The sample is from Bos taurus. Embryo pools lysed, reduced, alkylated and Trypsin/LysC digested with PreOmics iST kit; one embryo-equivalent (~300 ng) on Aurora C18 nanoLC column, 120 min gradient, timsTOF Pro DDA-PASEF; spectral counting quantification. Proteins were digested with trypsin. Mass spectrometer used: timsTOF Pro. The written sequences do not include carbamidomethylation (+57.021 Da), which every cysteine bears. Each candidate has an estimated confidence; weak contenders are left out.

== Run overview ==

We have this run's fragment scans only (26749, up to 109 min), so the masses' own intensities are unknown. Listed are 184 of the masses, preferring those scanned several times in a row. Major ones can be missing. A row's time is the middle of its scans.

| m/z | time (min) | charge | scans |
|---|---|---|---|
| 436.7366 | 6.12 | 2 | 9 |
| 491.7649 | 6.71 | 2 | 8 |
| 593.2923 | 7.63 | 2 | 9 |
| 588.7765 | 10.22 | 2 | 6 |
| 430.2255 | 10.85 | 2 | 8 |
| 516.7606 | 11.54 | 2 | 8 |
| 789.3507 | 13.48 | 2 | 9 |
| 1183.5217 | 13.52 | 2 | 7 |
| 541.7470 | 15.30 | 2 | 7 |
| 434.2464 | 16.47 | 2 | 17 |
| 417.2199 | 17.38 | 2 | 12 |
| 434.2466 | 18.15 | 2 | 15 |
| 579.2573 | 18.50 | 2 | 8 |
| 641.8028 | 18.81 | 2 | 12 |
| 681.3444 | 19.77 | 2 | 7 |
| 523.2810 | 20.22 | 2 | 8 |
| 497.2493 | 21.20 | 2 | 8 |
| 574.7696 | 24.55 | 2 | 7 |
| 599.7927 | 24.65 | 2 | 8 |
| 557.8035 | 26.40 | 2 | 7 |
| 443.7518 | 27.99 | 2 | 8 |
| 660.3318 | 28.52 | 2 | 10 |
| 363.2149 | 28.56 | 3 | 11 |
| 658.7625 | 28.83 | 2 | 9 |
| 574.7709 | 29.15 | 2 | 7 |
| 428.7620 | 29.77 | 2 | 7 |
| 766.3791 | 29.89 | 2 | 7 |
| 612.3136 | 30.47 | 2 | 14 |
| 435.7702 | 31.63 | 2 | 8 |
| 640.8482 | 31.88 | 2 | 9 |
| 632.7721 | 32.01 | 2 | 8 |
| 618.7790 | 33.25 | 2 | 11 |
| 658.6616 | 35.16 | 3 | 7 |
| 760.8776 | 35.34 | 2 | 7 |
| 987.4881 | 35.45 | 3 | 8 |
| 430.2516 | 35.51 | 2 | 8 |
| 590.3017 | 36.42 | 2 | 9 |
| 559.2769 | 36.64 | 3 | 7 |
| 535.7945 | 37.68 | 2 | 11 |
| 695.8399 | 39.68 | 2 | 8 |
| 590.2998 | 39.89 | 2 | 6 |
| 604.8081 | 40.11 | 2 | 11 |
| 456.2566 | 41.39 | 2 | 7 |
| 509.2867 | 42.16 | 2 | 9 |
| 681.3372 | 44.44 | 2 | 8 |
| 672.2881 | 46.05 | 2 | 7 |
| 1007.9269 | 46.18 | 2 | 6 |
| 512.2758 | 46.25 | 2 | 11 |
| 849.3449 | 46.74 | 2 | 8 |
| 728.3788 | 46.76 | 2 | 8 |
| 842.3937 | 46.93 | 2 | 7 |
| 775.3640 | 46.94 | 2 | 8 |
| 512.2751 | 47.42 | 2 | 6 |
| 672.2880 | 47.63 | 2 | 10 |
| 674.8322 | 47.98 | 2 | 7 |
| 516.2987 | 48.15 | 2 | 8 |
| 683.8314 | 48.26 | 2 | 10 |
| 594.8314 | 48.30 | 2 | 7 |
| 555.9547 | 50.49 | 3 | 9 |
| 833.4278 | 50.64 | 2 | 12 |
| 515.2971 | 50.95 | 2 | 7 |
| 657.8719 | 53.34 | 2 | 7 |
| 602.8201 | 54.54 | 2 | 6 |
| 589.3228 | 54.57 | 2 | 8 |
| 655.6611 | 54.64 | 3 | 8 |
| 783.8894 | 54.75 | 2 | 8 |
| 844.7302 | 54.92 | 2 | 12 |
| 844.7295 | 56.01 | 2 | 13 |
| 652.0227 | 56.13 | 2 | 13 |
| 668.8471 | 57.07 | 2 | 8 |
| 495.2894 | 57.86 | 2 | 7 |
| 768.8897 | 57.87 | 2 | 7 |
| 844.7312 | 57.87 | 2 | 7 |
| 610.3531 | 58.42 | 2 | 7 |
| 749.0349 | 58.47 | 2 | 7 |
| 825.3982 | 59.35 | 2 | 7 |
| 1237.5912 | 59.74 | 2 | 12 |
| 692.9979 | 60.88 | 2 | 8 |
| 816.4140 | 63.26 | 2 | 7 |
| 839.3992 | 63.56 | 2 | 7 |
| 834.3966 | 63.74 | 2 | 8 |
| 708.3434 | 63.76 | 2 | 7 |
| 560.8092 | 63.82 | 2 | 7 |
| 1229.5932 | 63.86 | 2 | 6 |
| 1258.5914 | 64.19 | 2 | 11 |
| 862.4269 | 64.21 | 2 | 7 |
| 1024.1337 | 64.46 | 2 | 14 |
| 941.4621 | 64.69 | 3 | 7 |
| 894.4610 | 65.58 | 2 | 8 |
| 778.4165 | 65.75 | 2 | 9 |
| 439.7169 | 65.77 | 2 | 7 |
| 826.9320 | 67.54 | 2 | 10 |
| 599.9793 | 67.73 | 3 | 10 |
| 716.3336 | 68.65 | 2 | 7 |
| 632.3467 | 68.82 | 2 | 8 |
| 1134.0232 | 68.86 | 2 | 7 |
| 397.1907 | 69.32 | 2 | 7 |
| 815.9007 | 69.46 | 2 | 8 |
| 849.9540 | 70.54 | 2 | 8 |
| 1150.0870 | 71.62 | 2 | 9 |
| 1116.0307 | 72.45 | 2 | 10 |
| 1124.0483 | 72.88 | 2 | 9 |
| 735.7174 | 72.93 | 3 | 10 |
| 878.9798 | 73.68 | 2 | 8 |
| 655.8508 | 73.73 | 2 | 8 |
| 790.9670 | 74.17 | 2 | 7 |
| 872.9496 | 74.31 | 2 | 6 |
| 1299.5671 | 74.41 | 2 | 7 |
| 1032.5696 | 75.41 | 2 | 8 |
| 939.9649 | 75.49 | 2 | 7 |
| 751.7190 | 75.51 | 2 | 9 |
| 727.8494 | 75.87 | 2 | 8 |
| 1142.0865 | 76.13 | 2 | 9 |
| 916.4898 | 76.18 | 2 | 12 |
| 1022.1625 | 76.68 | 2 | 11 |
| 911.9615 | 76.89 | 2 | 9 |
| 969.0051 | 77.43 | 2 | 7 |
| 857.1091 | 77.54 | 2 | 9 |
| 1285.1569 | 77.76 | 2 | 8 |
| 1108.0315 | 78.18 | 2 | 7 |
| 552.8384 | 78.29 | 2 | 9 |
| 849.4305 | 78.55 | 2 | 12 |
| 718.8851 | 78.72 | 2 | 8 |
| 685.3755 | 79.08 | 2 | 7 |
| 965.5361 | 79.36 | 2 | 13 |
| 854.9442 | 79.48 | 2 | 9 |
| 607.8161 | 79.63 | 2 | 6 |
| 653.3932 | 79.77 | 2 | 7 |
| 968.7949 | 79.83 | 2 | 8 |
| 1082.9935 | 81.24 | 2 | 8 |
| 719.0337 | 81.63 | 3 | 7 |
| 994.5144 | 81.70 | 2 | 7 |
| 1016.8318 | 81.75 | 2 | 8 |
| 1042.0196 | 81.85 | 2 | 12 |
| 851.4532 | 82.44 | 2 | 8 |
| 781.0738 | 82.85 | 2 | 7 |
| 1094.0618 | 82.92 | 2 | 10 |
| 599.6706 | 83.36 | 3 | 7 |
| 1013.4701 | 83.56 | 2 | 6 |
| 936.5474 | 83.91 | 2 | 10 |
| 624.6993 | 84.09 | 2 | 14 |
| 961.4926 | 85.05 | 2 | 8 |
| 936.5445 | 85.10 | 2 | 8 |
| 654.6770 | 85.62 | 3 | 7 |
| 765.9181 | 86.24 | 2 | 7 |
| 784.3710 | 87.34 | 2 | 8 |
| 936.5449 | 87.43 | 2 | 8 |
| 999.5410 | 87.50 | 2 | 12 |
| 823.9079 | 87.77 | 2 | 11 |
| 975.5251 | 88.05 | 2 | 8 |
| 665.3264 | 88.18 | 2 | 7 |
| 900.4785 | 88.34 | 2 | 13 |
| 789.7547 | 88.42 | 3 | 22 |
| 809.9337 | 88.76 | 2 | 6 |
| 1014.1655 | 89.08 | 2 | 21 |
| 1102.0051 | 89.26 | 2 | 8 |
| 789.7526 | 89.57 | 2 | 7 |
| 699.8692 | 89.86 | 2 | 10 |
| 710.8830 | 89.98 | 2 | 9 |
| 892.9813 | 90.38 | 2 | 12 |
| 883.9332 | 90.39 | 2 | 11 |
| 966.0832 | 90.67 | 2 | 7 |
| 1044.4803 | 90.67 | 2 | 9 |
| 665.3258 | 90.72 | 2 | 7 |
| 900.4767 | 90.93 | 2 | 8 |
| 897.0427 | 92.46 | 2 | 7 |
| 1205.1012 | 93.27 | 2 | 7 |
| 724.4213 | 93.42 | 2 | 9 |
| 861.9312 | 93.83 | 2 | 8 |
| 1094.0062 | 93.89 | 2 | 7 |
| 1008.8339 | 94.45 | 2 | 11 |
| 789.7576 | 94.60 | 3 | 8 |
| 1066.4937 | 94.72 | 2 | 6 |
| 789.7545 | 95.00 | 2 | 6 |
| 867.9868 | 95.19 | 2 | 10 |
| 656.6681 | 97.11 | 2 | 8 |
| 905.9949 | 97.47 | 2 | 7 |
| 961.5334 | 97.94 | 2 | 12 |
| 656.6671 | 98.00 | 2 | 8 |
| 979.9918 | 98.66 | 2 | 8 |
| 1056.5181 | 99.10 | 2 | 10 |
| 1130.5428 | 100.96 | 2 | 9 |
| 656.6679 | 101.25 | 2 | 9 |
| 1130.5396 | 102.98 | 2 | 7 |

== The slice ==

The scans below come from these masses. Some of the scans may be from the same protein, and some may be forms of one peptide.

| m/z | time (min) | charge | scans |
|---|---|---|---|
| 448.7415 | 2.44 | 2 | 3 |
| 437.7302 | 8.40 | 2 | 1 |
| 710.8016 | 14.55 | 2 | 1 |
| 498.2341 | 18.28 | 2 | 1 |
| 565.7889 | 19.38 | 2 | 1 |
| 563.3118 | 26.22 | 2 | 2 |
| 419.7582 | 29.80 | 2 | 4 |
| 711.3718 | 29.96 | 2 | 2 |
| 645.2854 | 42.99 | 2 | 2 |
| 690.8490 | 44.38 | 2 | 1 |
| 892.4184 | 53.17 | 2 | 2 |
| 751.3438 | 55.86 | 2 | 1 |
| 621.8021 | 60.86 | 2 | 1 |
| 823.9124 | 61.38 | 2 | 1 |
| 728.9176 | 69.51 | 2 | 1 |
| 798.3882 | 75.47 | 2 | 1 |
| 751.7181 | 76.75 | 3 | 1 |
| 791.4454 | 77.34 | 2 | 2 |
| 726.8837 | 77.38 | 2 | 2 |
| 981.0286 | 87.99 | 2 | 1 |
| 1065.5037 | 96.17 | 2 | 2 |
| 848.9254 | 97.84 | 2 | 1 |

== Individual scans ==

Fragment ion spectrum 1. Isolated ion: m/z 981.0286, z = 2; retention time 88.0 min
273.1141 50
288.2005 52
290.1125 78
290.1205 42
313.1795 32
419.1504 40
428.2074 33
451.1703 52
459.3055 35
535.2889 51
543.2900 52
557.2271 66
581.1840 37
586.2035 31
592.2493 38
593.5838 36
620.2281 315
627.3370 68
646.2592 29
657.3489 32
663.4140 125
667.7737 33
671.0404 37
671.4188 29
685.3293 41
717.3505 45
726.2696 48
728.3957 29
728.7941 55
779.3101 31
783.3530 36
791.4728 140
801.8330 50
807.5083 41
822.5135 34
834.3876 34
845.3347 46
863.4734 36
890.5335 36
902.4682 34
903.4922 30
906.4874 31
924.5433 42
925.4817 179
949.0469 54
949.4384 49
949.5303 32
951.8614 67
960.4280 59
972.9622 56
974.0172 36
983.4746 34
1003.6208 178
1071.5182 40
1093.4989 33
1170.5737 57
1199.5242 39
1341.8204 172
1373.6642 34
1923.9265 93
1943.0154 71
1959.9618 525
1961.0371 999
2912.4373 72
Identified fragments: y2 at 288.2005; b3 at 290.1205; b7 at 620.2281; y5 at 663.4140; y11++ at 671.4188; y6 at 791.4728; b9 at 845.3347; y16-NH3++ at 863.4734; y7 at 890.5335; y8 at 1003.6208; b11 at 1071.5182; b12 at 1170.5737; y11 at 1341.8204; precursor at 1961.0371
Candidates:
#1 M(+15.99)AASGGEPQILVQYLVLR: high
From: Putative peptidyl-tRNA hydrolase PTRHD1 (PTRHD1, Q3SZ85)

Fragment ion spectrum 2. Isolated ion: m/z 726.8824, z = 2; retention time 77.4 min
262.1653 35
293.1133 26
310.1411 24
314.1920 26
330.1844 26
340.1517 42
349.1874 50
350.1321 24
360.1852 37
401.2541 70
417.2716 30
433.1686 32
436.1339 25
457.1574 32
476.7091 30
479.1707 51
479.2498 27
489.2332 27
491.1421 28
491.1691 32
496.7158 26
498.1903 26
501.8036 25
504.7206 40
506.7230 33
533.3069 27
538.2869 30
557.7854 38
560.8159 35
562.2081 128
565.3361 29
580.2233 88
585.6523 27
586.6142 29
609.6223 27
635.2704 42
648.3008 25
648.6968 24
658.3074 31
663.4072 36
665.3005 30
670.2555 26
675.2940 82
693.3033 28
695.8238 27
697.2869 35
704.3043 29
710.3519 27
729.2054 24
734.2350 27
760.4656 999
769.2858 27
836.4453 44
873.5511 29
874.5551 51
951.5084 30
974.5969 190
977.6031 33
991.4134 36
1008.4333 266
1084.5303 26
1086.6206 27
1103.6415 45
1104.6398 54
Identified fragments: internal YE at 293.1133; b3 at 350.1321; b4 at 479.1707; b5-H2O at 562.2081; b5 at 580.2233; y5 at 663.4072; b6-H2O at 675.2940; b6 at 693.3033; y6 at 760.4656; y7 at 873.5511; y8 at 974.5969; y9-NH3 at 1086.6206; y9 at 1103.6415; y9 13C at 1104.6398
Candidates:
#1 ADYETIPVYILR: high
From: Cadherin-related family member 3 (CDHR3, F1MVQ2)

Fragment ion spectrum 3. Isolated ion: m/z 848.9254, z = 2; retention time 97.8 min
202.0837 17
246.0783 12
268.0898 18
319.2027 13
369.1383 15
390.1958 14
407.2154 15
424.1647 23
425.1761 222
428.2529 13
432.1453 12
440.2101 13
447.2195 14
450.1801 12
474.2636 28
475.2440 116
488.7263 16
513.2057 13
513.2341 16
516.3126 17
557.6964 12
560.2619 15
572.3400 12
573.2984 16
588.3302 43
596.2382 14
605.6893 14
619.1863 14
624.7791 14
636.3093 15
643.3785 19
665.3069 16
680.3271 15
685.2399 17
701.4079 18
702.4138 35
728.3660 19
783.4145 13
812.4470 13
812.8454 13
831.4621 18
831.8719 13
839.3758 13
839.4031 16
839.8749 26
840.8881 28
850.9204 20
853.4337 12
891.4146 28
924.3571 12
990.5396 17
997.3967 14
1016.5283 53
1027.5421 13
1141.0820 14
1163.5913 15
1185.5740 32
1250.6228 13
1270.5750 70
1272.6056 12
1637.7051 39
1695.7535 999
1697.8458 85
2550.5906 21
Identified fragments: b3 at 390.1958; y8-NH3++ at 407.2154; b4 at 447.2195; y5 at 475.2440; y10-H2O++ at 573.2984; y6 at 588.3302; y7 at 701.4079; y8-H2O at 812.4470; y9 at 1016.5283; y10 at 1163.5913; y11 at 1250.6228
Candidates:
#1 LEFGSFWELIGEAAK: high
From: Protein S100-A14 (S100A14, Q3MHP3)

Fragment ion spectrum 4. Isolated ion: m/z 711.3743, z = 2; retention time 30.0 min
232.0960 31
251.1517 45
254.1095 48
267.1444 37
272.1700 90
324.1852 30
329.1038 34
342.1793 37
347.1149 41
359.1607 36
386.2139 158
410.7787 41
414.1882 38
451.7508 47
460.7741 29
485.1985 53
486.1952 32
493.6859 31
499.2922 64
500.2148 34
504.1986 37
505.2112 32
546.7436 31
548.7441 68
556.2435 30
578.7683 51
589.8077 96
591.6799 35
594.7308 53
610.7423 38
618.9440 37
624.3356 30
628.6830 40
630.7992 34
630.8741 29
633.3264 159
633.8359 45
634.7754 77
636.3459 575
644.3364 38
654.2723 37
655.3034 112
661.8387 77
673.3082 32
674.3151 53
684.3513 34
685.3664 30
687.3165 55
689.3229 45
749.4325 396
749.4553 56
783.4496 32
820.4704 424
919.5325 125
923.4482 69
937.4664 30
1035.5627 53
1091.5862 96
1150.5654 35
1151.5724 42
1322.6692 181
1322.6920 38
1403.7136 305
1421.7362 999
Identified fragments: y2 at 272.1700; internal SSGD at 347.1149; y3 at 386.2139; b6-H2O at 485.1985; y4 at 499.2922; y11++ at 589.8077; y12++ at 633.3264; y5 at 636.3459; b8-H2O at 655.3034; y13++ at 661.8387; b8 at 673.3082; y6 at 749.4325; y7 at 820.4704; y8 at 919.5325; b10 at 923.4482; y10 at 1091.5862; b12 at 1150.5654; b12 13C at 1151.5724; y13 at 1322.6692; precursor at 1421.7362
Candidates:
#1 VGSSGDVALHINPR: very high
From: Galectin-4 (LGALS4, Q3T0D6)

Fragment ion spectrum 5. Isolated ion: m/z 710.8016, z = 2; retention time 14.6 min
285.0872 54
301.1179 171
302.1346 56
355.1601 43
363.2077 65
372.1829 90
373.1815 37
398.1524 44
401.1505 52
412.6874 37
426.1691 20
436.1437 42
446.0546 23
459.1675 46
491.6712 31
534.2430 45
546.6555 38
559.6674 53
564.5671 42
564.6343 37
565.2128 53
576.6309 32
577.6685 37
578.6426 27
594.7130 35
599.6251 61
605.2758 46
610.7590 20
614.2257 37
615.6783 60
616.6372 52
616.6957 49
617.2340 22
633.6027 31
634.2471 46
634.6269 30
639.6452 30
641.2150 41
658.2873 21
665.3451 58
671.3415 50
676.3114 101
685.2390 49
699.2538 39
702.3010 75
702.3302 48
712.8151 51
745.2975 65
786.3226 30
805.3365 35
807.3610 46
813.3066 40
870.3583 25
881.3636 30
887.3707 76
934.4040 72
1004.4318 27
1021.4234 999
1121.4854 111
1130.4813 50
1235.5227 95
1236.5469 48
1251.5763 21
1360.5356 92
Identified fragments: b3 at 301.1179; internal DVS at 302.1346; internal AEEE at 459.1675; y4 at 534.2430; y5 at 605.2758; y6 at 676.3114; precursor-NH3++ at 702.3010; b7 at 745.2975; b9 at 887.3707; y8 at 934.4040; y9 at 1021.4234; y11 at 1235.5227
Candidates:
#1 ANDVSEEAAEEEK: very high
From: Ribosome biogenesis protein BRX1 homolog (BRIX1, Q3SZZ0)

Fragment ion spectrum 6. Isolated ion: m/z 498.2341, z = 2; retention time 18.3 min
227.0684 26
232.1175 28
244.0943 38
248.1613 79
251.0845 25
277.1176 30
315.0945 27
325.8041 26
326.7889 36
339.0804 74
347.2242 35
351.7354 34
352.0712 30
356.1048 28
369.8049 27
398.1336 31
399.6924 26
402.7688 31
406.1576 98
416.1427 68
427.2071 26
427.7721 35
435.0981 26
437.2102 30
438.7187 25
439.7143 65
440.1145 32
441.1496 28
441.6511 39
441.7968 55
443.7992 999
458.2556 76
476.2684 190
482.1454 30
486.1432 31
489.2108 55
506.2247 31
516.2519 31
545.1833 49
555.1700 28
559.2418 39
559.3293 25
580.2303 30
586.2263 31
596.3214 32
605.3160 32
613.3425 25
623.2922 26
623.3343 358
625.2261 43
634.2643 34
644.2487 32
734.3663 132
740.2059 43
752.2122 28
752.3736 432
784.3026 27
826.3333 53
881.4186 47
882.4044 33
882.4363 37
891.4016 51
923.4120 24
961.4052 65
Identified fragments: b2-NH3 at 227.0684; b2 at 244.0943; y2 at 248.1613; y3 at 347.2242; b3-NH3 at 356.1048; internal EEF at 406.1576; y4-H2O at 458.2556; y4 at 476.2684; y5-H2O at 605.3160; y5 at 623.3343; y6-H2O at 734.3663; y6 at 752.3736; y7 at 881.4186
Candidates:
#1 NEEFEVTK: very high
From: Myeloid-derived growth factor (MYDGF, P62248)

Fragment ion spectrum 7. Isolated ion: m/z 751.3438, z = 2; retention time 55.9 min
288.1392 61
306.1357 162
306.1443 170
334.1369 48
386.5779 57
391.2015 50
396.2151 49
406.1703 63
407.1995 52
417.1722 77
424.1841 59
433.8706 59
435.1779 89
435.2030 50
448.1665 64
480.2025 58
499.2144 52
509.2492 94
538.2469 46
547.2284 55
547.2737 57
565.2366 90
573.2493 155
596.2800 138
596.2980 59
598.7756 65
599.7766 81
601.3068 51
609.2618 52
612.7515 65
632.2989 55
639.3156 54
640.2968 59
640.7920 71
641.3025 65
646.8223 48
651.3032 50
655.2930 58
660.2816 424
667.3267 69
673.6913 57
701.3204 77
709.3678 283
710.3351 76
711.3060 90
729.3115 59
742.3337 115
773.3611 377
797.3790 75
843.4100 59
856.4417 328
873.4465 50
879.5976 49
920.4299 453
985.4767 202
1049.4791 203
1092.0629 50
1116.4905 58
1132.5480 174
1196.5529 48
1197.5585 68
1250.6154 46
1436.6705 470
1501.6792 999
Identified fragments: b3-H2O at 288.1392; b3 at 306.1443; internal FEF-H2O at 406.1703; internal FEF at 424.1841; b4-H2O at 435.2030; y4-CH4SO at 509.2492; y4 at 573.2493; y5-CH4SO at 596.2800; y9++ at 598.7756; y10-H2O++ at 640.2968; y10-NH3++ at 640.7920; b11-H2O++ at 655.2930; y5 at 660.2816; a6 at 701.3204; y6-CH4SO at 709.3678; b6-H2O at 711.3060; b6 at 729.3115; precursor-H2O++ at 742.3337; y6 at 773.3611; y7 at 920.4299; y8-CH4SO at 985.4767; y8 at 1049.4791; y9-CH4SO at 1132.5480; y9 at 1196.5529; y9 13C at 1197.5585; precursor at 1501.6792
Candidates:
#1 FGTFEFLSNHM(+15.99)R: very high
From: Tricarboxylate transport protein, mitochondrial (SLC25A1, P79110)

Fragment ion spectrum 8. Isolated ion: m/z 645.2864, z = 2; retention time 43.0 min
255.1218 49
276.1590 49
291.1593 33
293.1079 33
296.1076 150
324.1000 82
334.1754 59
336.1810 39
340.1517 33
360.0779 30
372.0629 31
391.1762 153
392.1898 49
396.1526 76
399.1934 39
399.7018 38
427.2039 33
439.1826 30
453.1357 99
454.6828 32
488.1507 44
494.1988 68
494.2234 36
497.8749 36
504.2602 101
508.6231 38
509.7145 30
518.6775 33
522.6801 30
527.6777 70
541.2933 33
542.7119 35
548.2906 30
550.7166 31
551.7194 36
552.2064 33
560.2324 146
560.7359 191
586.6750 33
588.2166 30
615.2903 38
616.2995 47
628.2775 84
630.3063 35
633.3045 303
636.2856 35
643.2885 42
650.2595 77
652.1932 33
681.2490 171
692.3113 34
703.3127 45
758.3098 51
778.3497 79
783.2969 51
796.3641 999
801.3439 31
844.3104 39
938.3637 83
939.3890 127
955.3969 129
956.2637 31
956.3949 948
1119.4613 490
Identified fragments: y2 at 276.1590; internal YC at 324.1000; b3 at 334.1754; y3 at 391.1762; b4 at 494.1988; y4 at 504.2602; y8-NH3++ at 551.7194; y8++ at 560.2324; y8++ 13C at 560.7359; y5-H2O at 615.2903; y5 at 633.3045; precursor-H2O++ at 636.2856; y6-H2O at 778.3497; y6 at 796.3641; y7-NH3 at 939.3890; y7 at 956.3949; y8 at 1119.4613
Candidates:
#1 GLYCYELDEK: very high
From: Vitronectin (VTN, Q3ZBS7)

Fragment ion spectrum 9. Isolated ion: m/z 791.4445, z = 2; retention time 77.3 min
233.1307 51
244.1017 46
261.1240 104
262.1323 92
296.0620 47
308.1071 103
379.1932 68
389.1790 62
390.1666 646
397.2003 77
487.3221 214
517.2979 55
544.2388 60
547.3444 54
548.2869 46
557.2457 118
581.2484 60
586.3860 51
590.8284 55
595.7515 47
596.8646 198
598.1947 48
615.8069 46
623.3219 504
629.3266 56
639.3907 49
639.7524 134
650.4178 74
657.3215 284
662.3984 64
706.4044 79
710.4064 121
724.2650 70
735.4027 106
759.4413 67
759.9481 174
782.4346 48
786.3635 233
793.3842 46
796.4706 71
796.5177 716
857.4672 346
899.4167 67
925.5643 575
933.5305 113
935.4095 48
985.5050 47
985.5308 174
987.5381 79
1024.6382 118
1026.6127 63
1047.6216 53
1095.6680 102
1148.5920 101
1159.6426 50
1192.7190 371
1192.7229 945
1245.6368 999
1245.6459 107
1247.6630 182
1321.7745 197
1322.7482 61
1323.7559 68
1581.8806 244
Identified fragments: a2 at 233.1307; b2 at 261.1240; b3 at 390.1666; y4 at 487.3221; y5 at 586.3860; y11++ at 596.8646; a6 at 629.3266; internal PLVQVL at 650.4178; b6 at 657.3215; precursor-CH4SO++ at 759.4413; precursor-H2O++ at 782.4346; b7 at 786.3635; y7 at 796.5177; y8 at 925.5643; y9 at 1024.6382; y10 at 1095.6680; y11 at 1192.7229; y12 at 1321.7745; precursor at 1581.8806
Candidates:
#1 LM(+15.99)EPAVEPLVQVLK: very high
From: Malonyl-CoA-acyl carrier protein transacylase, mitochondrial (MCAT, E1BPG0)

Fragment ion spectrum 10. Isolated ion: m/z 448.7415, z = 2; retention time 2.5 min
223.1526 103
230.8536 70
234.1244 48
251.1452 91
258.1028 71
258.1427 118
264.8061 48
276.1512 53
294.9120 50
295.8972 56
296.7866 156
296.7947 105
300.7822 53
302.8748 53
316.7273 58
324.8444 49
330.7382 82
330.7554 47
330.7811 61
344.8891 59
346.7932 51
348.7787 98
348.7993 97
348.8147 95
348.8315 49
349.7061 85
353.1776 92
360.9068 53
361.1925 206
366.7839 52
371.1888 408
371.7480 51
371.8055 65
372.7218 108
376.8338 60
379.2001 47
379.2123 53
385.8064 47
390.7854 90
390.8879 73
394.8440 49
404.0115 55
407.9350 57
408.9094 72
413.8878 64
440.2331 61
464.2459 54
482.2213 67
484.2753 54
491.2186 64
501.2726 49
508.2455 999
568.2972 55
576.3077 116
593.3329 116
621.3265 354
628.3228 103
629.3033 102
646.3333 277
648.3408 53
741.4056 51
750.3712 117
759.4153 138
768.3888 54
Identified fragments: a2 at 223.1526; b2 at 251.1452; y2-H2O at 258.1427; y2 at 276.1512; internal LQE-H2O at 353.1776; b3-H2O at 361.1925; internal LQE at 371.1888; b3 at 379.2001; precursor-NH3++ at 440.2331; b4-NH3 at 491.2186; b4 at 508.2455; a5 at 593.3329; b5 at 621.3265; y5-H2O at 628.3228; y5-NH3 at 629.3033; y5 at 646.3333; y6-H2O at 741.4056; b6 at 750.3712; y6 at 759.4153
Candidates:
#1 HLQELEK: very high
From: Apolipoprotein F (APOF, A0ABZ3NNH3)

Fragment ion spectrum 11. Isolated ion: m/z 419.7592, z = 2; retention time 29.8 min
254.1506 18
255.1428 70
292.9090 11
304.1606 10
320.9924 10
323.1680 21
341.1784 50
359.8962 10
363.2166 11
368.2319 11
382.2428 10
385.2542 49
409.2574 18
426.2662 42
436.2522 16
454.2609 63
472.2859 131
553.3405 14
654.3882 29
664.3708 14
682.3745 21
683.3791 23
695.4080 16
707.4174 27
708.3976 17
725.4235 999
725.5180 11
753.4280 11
Identified fragments: internal KDP at 341.1784; y6++ at 363.2166; y3-NH3 at 368.2319; y3 at 385.2542; a4 at 426.2662; b4-H2O at 436.2522; b4 at 454.2609; b6 at 707.4174; y6-NH3 at 708.3976; y6 at 725.4235
Candidates:
#1 IKDPRPL: very low
From: Kinetochore protein NDC80 (NDC80, E1BF82), if the peptide is right

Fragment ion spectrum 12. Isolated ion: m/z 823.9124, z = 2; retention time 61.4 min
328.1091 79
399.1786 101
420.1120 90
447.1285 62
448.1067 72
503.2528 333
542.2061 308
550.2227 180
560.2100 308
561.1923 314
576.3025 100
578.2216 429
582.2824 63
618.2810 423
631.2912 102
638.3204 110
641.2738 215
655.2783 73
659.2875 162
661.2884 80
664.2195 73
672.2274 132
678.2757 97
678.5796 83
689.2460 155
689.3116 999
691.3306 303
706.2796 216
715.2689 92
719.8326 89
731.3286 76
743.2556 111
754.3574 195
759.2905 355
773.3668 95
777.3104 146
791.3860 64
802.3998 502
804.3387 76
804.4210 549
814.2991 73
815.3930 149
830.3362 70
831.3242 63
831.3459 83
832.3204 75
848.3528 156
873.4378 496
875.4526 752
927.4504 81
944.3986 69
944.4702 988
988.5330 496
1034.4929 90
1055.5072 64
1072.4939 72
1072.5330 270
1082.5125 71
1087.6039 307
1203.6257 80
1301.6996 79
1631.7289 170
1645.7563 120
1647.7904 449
Identified fragments: b3-H2O at 328.1091; b5-H2O at 542.2061; b5 at 560.2100; y5 at 576.3025; a6 at 631.2912; b6-H2O at 641.2738; b6 at 659.2875; y6 at 691.3306; b7-H2O at 754.3574; y7 at 804.4210; precursor-NH3++ at 815.3930; y8 at 875.4526; y9 at 988.5330; y10 at 1087.6039; y12 at 1301.6996
Candidates:
#1 EESVDVLAIDNTSVR: very high
From: Methylmalonyl-CoA mutase, mitochondrial (MMUT, Q9GK13)

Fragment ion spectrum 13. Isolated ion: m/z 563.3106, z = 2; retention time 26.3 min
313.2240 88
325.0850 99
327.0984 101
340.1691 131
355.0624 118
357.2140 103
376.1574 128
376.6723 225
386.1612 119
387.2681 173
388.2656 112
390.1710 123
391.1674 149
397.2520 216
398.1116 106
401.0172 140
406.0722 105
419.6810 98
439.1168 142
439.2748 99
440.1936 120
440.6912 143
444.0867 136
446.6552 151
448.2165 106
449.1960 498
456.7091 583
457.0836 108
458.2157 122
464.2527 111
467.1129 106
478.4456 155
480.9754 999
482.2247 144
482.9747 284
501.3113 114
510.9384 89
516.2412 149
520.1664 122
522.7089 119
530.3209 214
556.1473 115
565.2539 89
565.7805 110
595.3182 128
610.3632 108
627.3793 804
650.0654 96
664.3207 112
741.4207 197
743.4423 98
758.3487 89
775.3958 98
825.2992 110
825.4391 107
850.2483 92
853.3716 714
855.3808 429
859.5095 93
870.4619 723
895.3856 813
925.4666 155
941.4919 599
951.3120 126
Identified fragments: b5-NH3 at 482.2247; y5 at 530.3209; y6 at 627.3793; y7 at 741.4207; y8 at 870.4619; y9 at 941.4919
Candidates:
#1 ALAENPGLVNK: very high
From: Glycine cleavage system H protein, mitochondrial (GCSH, P20821)

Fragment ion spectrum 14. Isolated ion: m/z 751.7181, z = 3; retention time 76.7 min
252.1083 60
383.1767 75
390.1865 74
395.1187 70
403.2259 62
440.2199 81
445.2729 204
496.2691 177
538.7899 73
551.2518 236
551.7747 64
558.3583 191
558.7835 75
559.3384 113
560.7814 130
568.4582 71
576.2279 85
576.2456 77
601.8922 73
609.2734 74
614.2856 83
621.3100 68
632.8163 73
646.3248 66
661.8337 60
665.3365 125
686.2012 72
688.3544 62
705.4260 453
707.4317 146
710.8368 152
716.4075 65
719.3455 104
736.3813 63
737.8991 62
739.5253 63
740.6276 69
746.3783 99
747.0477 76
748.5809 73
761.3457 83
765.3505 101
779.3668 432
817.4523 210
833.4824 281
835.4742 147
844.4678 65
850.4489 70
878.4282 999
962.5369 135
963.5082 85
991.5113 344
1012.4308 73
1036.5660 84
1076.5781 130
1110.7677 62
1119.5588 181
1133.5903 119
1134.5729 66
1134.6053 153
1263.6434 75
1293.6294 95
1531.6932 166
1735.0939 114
Identified fragments: -
Candidates: unknown

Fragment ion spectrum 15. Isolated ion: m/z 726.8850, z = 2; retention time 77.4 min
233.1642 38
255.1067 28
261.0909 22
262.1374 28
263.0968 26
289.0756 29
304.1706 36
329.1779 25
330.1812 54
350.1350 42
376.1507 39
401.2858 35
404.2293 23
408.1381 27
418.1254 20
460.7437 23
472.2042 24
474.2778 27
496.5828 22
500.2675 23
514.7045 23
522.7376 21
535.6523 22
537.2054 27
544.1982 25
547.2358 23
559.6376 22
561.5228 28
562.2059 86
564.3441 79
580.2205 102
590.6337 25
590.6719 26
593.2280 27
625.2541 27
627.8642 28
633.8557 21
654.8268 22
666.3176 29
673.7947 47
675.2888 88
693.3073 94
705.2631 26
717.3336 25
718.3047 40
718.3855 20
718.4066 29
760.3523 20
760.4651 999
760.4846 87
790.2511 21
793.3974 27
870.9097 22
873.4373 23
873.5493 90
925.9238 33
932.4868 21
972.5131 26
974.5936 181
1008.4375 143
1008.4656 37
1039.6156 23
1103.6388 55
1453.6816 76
The same precursor as scan 2 and at about the same time. Recurring here: that scan's b3, b5, b6, y6, y7, y8 and y9.
Identified fragments: b3 at 350.1350; y3 at 401.2858; internal DYE at 408.1381; b5-H2O at 562.2059; y4 at 564.3441; b5 at 580.2205; y10++ at 633.8557; b6-H2O at 675.2888; b6 at 693.3073; precursor-NH3++ at 718.3855; y6 at 760.4651; y7 at 873.5493; y8 at 974.5936; y9 at 1103.6388
Candidates:
#1 ADYETIPVYILR: very high
From: Cadherin-related family member 3 (CDHR3, F1MVQ2)

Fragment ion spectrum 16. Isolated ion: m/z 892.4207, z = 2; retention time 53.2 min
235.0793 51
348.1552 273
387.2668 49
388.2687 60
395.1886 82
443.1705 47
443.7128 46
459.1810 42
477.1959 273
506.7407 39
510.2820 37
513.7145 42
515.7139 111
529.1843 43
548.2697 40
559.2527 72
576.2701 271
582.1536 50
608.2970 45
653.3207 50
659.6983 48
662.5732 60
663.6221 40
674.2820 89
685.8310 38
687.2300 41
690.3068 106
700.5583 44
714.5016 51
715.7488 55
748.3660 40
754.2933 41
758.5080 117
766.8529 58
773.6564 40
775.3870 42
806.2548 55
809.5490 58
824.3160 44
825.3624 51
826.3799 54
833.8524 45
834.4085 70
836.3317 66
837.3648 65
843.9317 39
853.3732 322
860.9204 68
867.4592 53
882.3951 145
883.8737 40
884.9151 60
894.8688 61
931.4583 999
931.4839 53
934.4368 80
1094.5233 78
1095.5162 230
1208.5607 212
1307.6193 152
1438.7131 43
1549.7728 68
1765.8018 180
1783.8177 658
Identified fragments: b2 at 235.0793; b3 at 348.1552; y3 at 387.2668; b4-H2O at 459.1810; b4 at 477.1959; a5 at 548.2697; b5 at 576.2701; b6 at 690.3068; y13++ at 775.3870; y7 at 834.4085; b7-NH3 at 836.3317; b7 at 853.3732; y8-CH4SO at 867.4592; y8 at 931.4583; y9 at 1094.5233; y10 at 1208.5607; y11 at 1307.6193; y13 at 1549.7728; precursor at 1783.8177
Candidates:
#1 SM(+15.99)LEVNYPM(+15.99)ENGIVR: very high
From: Actin-related protein 2 (ACTR2, A7MB62)

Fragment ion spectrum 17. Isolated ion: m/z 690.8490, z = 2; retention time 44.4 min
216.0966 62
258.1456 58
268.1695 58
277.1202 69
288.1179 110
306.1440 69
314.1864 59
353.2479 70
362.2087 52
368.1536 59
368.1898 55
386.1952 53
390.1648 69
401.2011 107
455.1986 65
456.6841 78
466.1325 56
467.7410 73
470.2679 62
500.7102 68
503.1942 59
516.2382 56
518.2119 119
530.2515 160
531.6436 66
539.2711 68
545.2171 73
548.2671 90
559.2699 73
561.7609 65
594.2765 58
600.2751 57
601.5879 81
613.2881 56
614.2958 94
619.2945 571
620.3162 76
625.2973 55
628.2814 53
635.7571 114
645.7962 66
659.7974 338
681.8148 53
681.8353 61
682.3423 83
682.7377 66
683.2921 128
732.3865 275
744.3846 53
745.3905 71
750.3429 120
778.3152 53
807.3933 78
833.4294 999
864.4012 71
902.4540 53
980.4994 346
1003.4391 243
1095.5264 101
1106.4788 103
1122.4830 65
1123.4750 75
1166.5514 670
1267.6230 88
Identified fragments: internal SQ at 216.0966; y2-NH3 at 258.1456; b3-H2O at 268.1695; internal TAD at 288.1179; y3-H2O at 386.1952; b4 at 401.2011; b5-H2O at 530.2515; b5 at 548.2671; y5 at 619.2945; y11-H2O++ at 625.2973; precursor-H2O++ at 681.8353; precursor-NH3++ at 682.3423; y6 at 732.3865; b7-H2O at 744.3846; y7 at 833.4294; y8 at 980.4994; y9 at 1095.5264; y10 at 1166.5514; y11 at 1267.6230
Candidates:
#1 LTADFTLSQEQK: very high
From: Small ribosomal subunit protein mS39 (PTCD3, Q2KI62)

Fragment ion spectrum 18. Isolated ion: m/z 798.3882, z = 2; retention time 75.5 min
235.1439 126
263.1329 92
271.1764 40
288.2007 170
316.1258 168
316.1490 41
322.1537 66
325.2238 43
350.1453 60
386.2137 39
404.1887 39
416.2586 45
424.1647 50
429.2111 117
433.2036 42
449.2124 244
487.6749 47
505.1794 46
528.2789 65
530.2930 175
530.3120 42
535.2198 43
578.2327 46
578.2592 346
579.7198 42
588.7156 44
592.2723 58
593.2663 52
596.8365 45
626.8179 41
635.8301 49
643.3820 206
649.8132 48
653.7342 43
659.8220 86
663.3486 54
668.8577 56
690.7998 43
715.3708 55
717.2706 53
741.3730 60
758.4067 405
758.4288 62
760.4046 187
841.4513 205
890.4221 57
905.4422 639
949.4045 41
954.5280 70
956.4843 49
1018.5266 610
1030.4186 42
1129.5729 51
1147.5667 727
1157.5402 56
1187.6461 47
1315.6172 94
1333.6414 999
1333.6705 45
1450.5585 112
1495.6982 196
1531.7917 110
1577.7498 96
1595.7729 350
Identified fragments: a2 at 235.1439; b2 at 263.1329; y2-NH3 at 271.1764; y2 at 288.2007; internal WE at 316.1258; internal YW-CO at 322.1537; internal YW at 350.1453; y3 at 416.2586; internal WEL at 429.2111; b3 at 449.2124; y4 at 530.2930; b4 at 578.2592; internal YWEL at 592.2723; y5 at 643.3820; y6-NH3 at 741.3730; y6 at 758.4067; y7-CH4SO at 841.4513; y7 at 905.4422; y8-CH4SO at 954.5280; y8 at 1018.5266; y9-H2O at 1129.5729; y9 at 1147.5667; y10 at 1333.6414; precursor at 1595.7729
Candidates:
#1 VYWELM(+15.99)DLNQIR: very high
From: Integrin alpha FG-GAP repeat containing 1 (ITFG1, Q2TBX9)

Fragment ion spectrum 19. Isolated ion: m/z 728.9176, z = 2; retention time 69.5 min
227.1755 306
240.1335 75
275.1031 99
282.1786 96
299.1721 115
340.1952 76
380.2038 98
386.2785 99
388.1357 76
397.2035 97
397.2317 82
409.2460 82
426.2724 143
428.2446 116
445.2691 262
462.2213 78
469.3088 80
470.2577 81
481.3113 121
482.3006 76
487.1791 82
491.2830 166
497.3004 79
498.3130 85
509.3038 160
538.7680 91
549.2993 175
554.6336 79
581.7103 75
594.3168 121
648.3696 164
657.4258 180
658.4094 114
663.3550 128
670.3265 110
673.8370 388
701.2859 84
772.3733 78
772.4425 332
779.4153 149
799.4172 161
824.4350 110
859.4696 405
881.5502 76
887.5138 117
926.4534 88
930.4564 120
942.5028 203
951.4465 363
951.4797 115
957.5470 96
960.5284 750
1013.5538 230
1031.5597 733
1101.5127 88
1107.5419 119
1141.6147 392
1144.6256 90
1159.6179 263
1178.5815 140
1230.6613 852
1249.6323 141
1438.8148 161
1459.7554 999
Identified fragments: b2 at 227.1755; b4-NH3 at 409.2460; b4 at 426.2724; y4-NH3 at 428.2446; y4 at 445.2691; a5 at 469.3088; b5 at 497.3004; y6 at 657.4258; y13-H2O++ at 663.3550; y7 at 772.4425; y8 at 859.4696; y9-H2O at 942.5028; y9 at 960.5284; y10-H2O at 1013.5538; y10 at 1031.5597; y11-H2O at 1141.6147; y11 at 1159.6179; y12 at 1230.6613
Candidates:
#1 ILAQATSDLVNAIK: very high
From: Talin 1 (TLN1, A0AAA9RW41)

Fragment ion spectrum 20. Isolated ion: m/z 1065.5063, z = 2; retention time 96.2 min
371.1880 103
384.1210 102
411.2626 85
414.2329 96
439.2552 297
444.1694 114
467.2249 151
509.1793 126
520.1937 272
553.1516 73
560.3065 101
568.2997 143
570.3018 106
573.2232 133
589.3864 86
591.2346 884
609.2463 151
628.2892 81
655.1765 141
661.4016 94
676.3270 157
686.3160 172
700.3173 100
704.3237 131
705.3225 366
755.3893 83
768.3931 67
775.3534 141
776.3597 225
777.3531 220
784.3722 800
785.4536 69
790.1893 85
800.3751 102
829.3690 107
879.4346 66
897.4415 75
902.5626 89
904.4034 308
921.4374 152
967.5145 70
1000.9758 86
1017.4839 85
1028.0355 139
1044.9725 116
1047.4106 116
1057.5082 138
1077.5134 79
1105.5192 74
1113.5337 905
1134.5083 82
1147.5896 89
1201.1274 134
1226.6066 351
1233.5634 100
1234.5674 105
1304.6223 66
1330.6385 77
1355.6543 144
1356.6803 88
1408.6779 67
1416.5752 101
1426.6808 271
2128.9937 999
Identified fragments: y5 at 705.3225; b9 at 784.3722; b10-H2O at 879.4346; y9 at 1017.4839; b12 at 1113.5337; y11 at 1233.5634; y11 13C at 1234.5674
Candidates:
#1 TPLGDGGVSLDTGPTGWQESR: low
From: KH and NYN domain containing (KHNYN, A0AAA9SAU0), if the peptide is right

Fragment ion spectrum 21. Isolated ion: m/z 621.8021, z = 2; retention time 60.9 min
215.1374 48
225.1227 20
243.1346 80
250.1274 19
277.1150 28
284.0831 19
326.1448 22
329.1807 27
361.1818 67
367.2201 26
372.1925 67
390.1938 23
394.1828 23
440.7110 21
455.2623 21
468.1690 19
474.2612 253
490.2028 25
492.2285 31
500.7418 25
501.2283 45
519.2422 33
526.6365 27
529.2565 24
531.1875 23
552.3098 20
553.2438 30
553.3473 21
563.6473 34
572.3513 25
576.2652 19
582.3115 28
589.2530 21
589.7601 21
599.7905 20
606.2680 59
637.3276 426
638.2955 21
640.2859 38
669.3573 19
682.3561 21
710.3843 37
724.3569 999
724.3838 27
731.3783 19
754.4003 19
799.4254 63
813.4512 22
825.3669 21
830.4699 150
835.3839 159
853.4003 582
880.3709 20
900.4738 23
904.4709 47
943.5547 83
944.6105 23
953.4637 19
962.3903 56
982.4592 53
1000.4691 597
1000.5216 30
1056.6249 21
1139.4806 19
Identified fragments: a2 at 215.1374; b2-H2O at 225.1227; b2 at 243.1346; internal FE at 277.1150; y3 at 361.1818; b3-H2O at 372.1925; y4 at 474.2612; y8-NH3++ at 492.2285; y8++ at 500.7418; b4-H2O at 501.2283; b4 at 519.2422; b5 at 606.2680; y5 at 637.3276; y6 at 724.3569; y7-H2O at 835.3839; y7 at 853.4003; y8-H2O at 982.4592; y8 at 1000.4691
Candidates:
#1 ELFESYIEGR: very high
From: Prothrombin (F2, P00735)

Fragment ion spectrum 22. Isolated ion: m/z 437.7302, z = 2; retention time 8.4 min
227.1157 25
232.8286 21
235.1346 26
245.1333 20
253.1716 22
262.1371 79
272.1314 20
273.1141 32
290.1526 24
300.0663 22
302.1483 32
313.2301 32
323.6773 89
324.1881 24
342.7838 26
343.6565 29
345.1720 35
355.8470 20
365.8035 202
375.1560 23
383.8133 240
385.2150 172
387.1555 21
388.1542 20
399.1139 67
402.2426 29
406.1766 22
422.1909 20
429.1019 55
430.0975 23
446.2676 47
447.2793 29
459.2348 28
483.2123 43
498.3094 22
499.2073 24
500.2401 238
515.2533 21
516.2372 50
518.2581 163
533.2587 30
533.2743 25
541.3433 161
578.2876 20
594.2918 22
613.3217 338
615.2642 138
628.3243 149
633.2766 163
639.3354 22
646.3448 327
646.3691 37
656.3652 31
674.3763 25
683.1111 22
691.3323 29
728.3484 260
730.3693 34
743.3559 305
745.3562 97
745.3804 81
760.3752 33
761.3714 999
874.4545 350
Identified fragments: y2 at 262.1371; internal RD at 272.1314; y5++ at 323.6773; b3-H2O at 324.1881; internal DLR at 385.2150; internal RDD at 387.1555; internal DLRD at 500.2401; y4-H2O at 515.2533; y4-NH3 at 516.2372; y4 at 533.2587; b5 at 613.3217; y5-H2O at 628.3243; y5 at 646.3448; b6 at 728.3484; y6-H2O at 743.3559; y6 at 761.3714; precursor at 874.4545
Candidates:
#1 LDLRDDK: very high
From: Ras-related C3 botulinum toxin substrate 1 (RAC1, P62998) (or a close relative)

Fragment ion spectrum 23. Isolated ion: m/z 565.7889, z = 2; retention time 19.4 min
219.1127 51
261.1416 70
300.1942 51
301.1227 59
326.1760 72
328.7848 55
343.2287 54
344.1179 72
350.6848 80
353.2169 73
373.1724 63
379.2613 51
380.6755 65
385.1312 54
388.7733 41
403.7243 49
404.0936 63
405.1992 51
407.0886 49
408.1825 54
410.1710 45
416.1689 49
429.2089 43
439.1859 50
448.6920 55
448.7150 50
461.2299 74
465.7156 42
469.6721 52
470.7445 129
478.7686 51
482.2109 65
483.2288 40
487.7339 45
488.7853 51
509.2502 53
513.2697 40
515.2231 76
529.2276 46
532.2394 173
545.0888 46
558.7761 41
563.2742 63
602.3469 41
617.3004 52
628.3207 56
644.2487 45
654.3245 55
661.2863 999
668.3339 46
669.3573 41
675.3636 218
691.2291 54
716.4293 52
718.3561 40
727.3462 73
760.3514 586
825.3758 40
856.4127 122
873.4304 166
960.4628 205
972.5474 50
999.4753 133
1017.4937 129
Identified fragments: b4-H2O at 353.2169; y6++ at 380.6755; y9++ at 509.2502; y4-NH3 at 515.2231; y4 at 532.2394; y5-NH3 at 644.2487; y5 at 661.2863; y6 at 760.3514; y7-NH3 at 856.4127; y7 at 873.4304; y8 at 960.4628; y9-H2O at 999.4753; y9 at 1017.4937
Candidates:
#1 LGSLVENNER: very high
From: Eukaryotic translation initiation factor 3 subunit C (EIF3C, Q3SYW6)

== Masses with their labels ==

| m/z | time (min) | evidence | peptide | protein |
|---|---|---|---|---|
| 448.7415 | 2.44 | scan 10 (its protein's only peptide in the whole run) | HLQELEK | APOF (rests on one peptide) |
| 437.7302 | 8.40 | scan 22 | LDLRDDK | RAC1 (or a close relative) |
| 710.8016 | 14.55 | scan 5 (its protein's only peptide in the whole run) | ANDVSEEAAEEEK | BRIX1 (rests on one peptide) |
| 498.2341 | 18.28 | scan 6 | NEEFEVTK | MYDGF |
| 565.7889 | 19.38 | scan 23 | LGSLVENNER | EIF3C |
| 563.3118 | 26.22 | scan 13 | ALAENPGLVNK | GCSH |
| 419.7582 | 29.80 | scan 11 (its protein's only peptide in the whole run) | IKDPRPL (only a guess) | NDC80, if the peptide is right (rests on one peptide) |
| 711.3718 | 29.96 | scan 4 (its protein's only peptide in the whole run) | VGSSGDVALHINPR | LGALS4 (rests on one peptide) |
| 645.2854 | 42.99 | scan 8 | GLYCYELDEK | VTN |
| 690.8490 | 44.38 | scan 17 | LTADFTLSQEQK | PTCD3 |
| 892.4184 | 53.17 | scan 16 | SM(+15.99)LEVNYPM(+15.99)ENGIVR | ACTR2 |
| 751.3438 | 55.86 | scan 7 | FGTFEFLSNHM(+15.99)R | SLC25A1 |
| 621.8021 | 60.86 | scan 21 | ELFESYIEGR | F2 |
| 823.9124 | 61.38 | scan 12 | EESVDVLAIDNTSVR | MMUT |
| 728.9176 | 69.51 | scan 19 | ILAQATSDLVNAIK | TLN1 |
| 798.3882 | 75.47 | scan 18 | VYWELM(+15.99)DLNQIR | ITFG1 |
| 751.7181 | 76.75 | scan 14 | unlabelled | - |
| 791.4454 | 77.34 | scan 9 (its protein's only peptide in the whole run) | LM(+15.99)EPAVEPLVQVLK | MCAT (rests on one peptide) |
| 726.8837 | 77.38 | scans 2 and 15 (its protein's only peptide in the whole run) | ADYETIPVYILR | CDHR3 (rests on one peptide) |
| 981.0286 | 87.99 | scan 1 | M(+15.99)AASGGEPQILVQYLVLR | PTRHD1 |
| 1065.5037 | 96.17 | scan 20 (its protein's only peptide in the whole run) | TPLGDGGVSLDTGPTGWQESR (uncertain) | KHNYN, if the peptide is right (rests on one peptide) |
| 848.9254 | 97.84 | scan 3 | LEFGSFWELIGEAAK | S100A14 |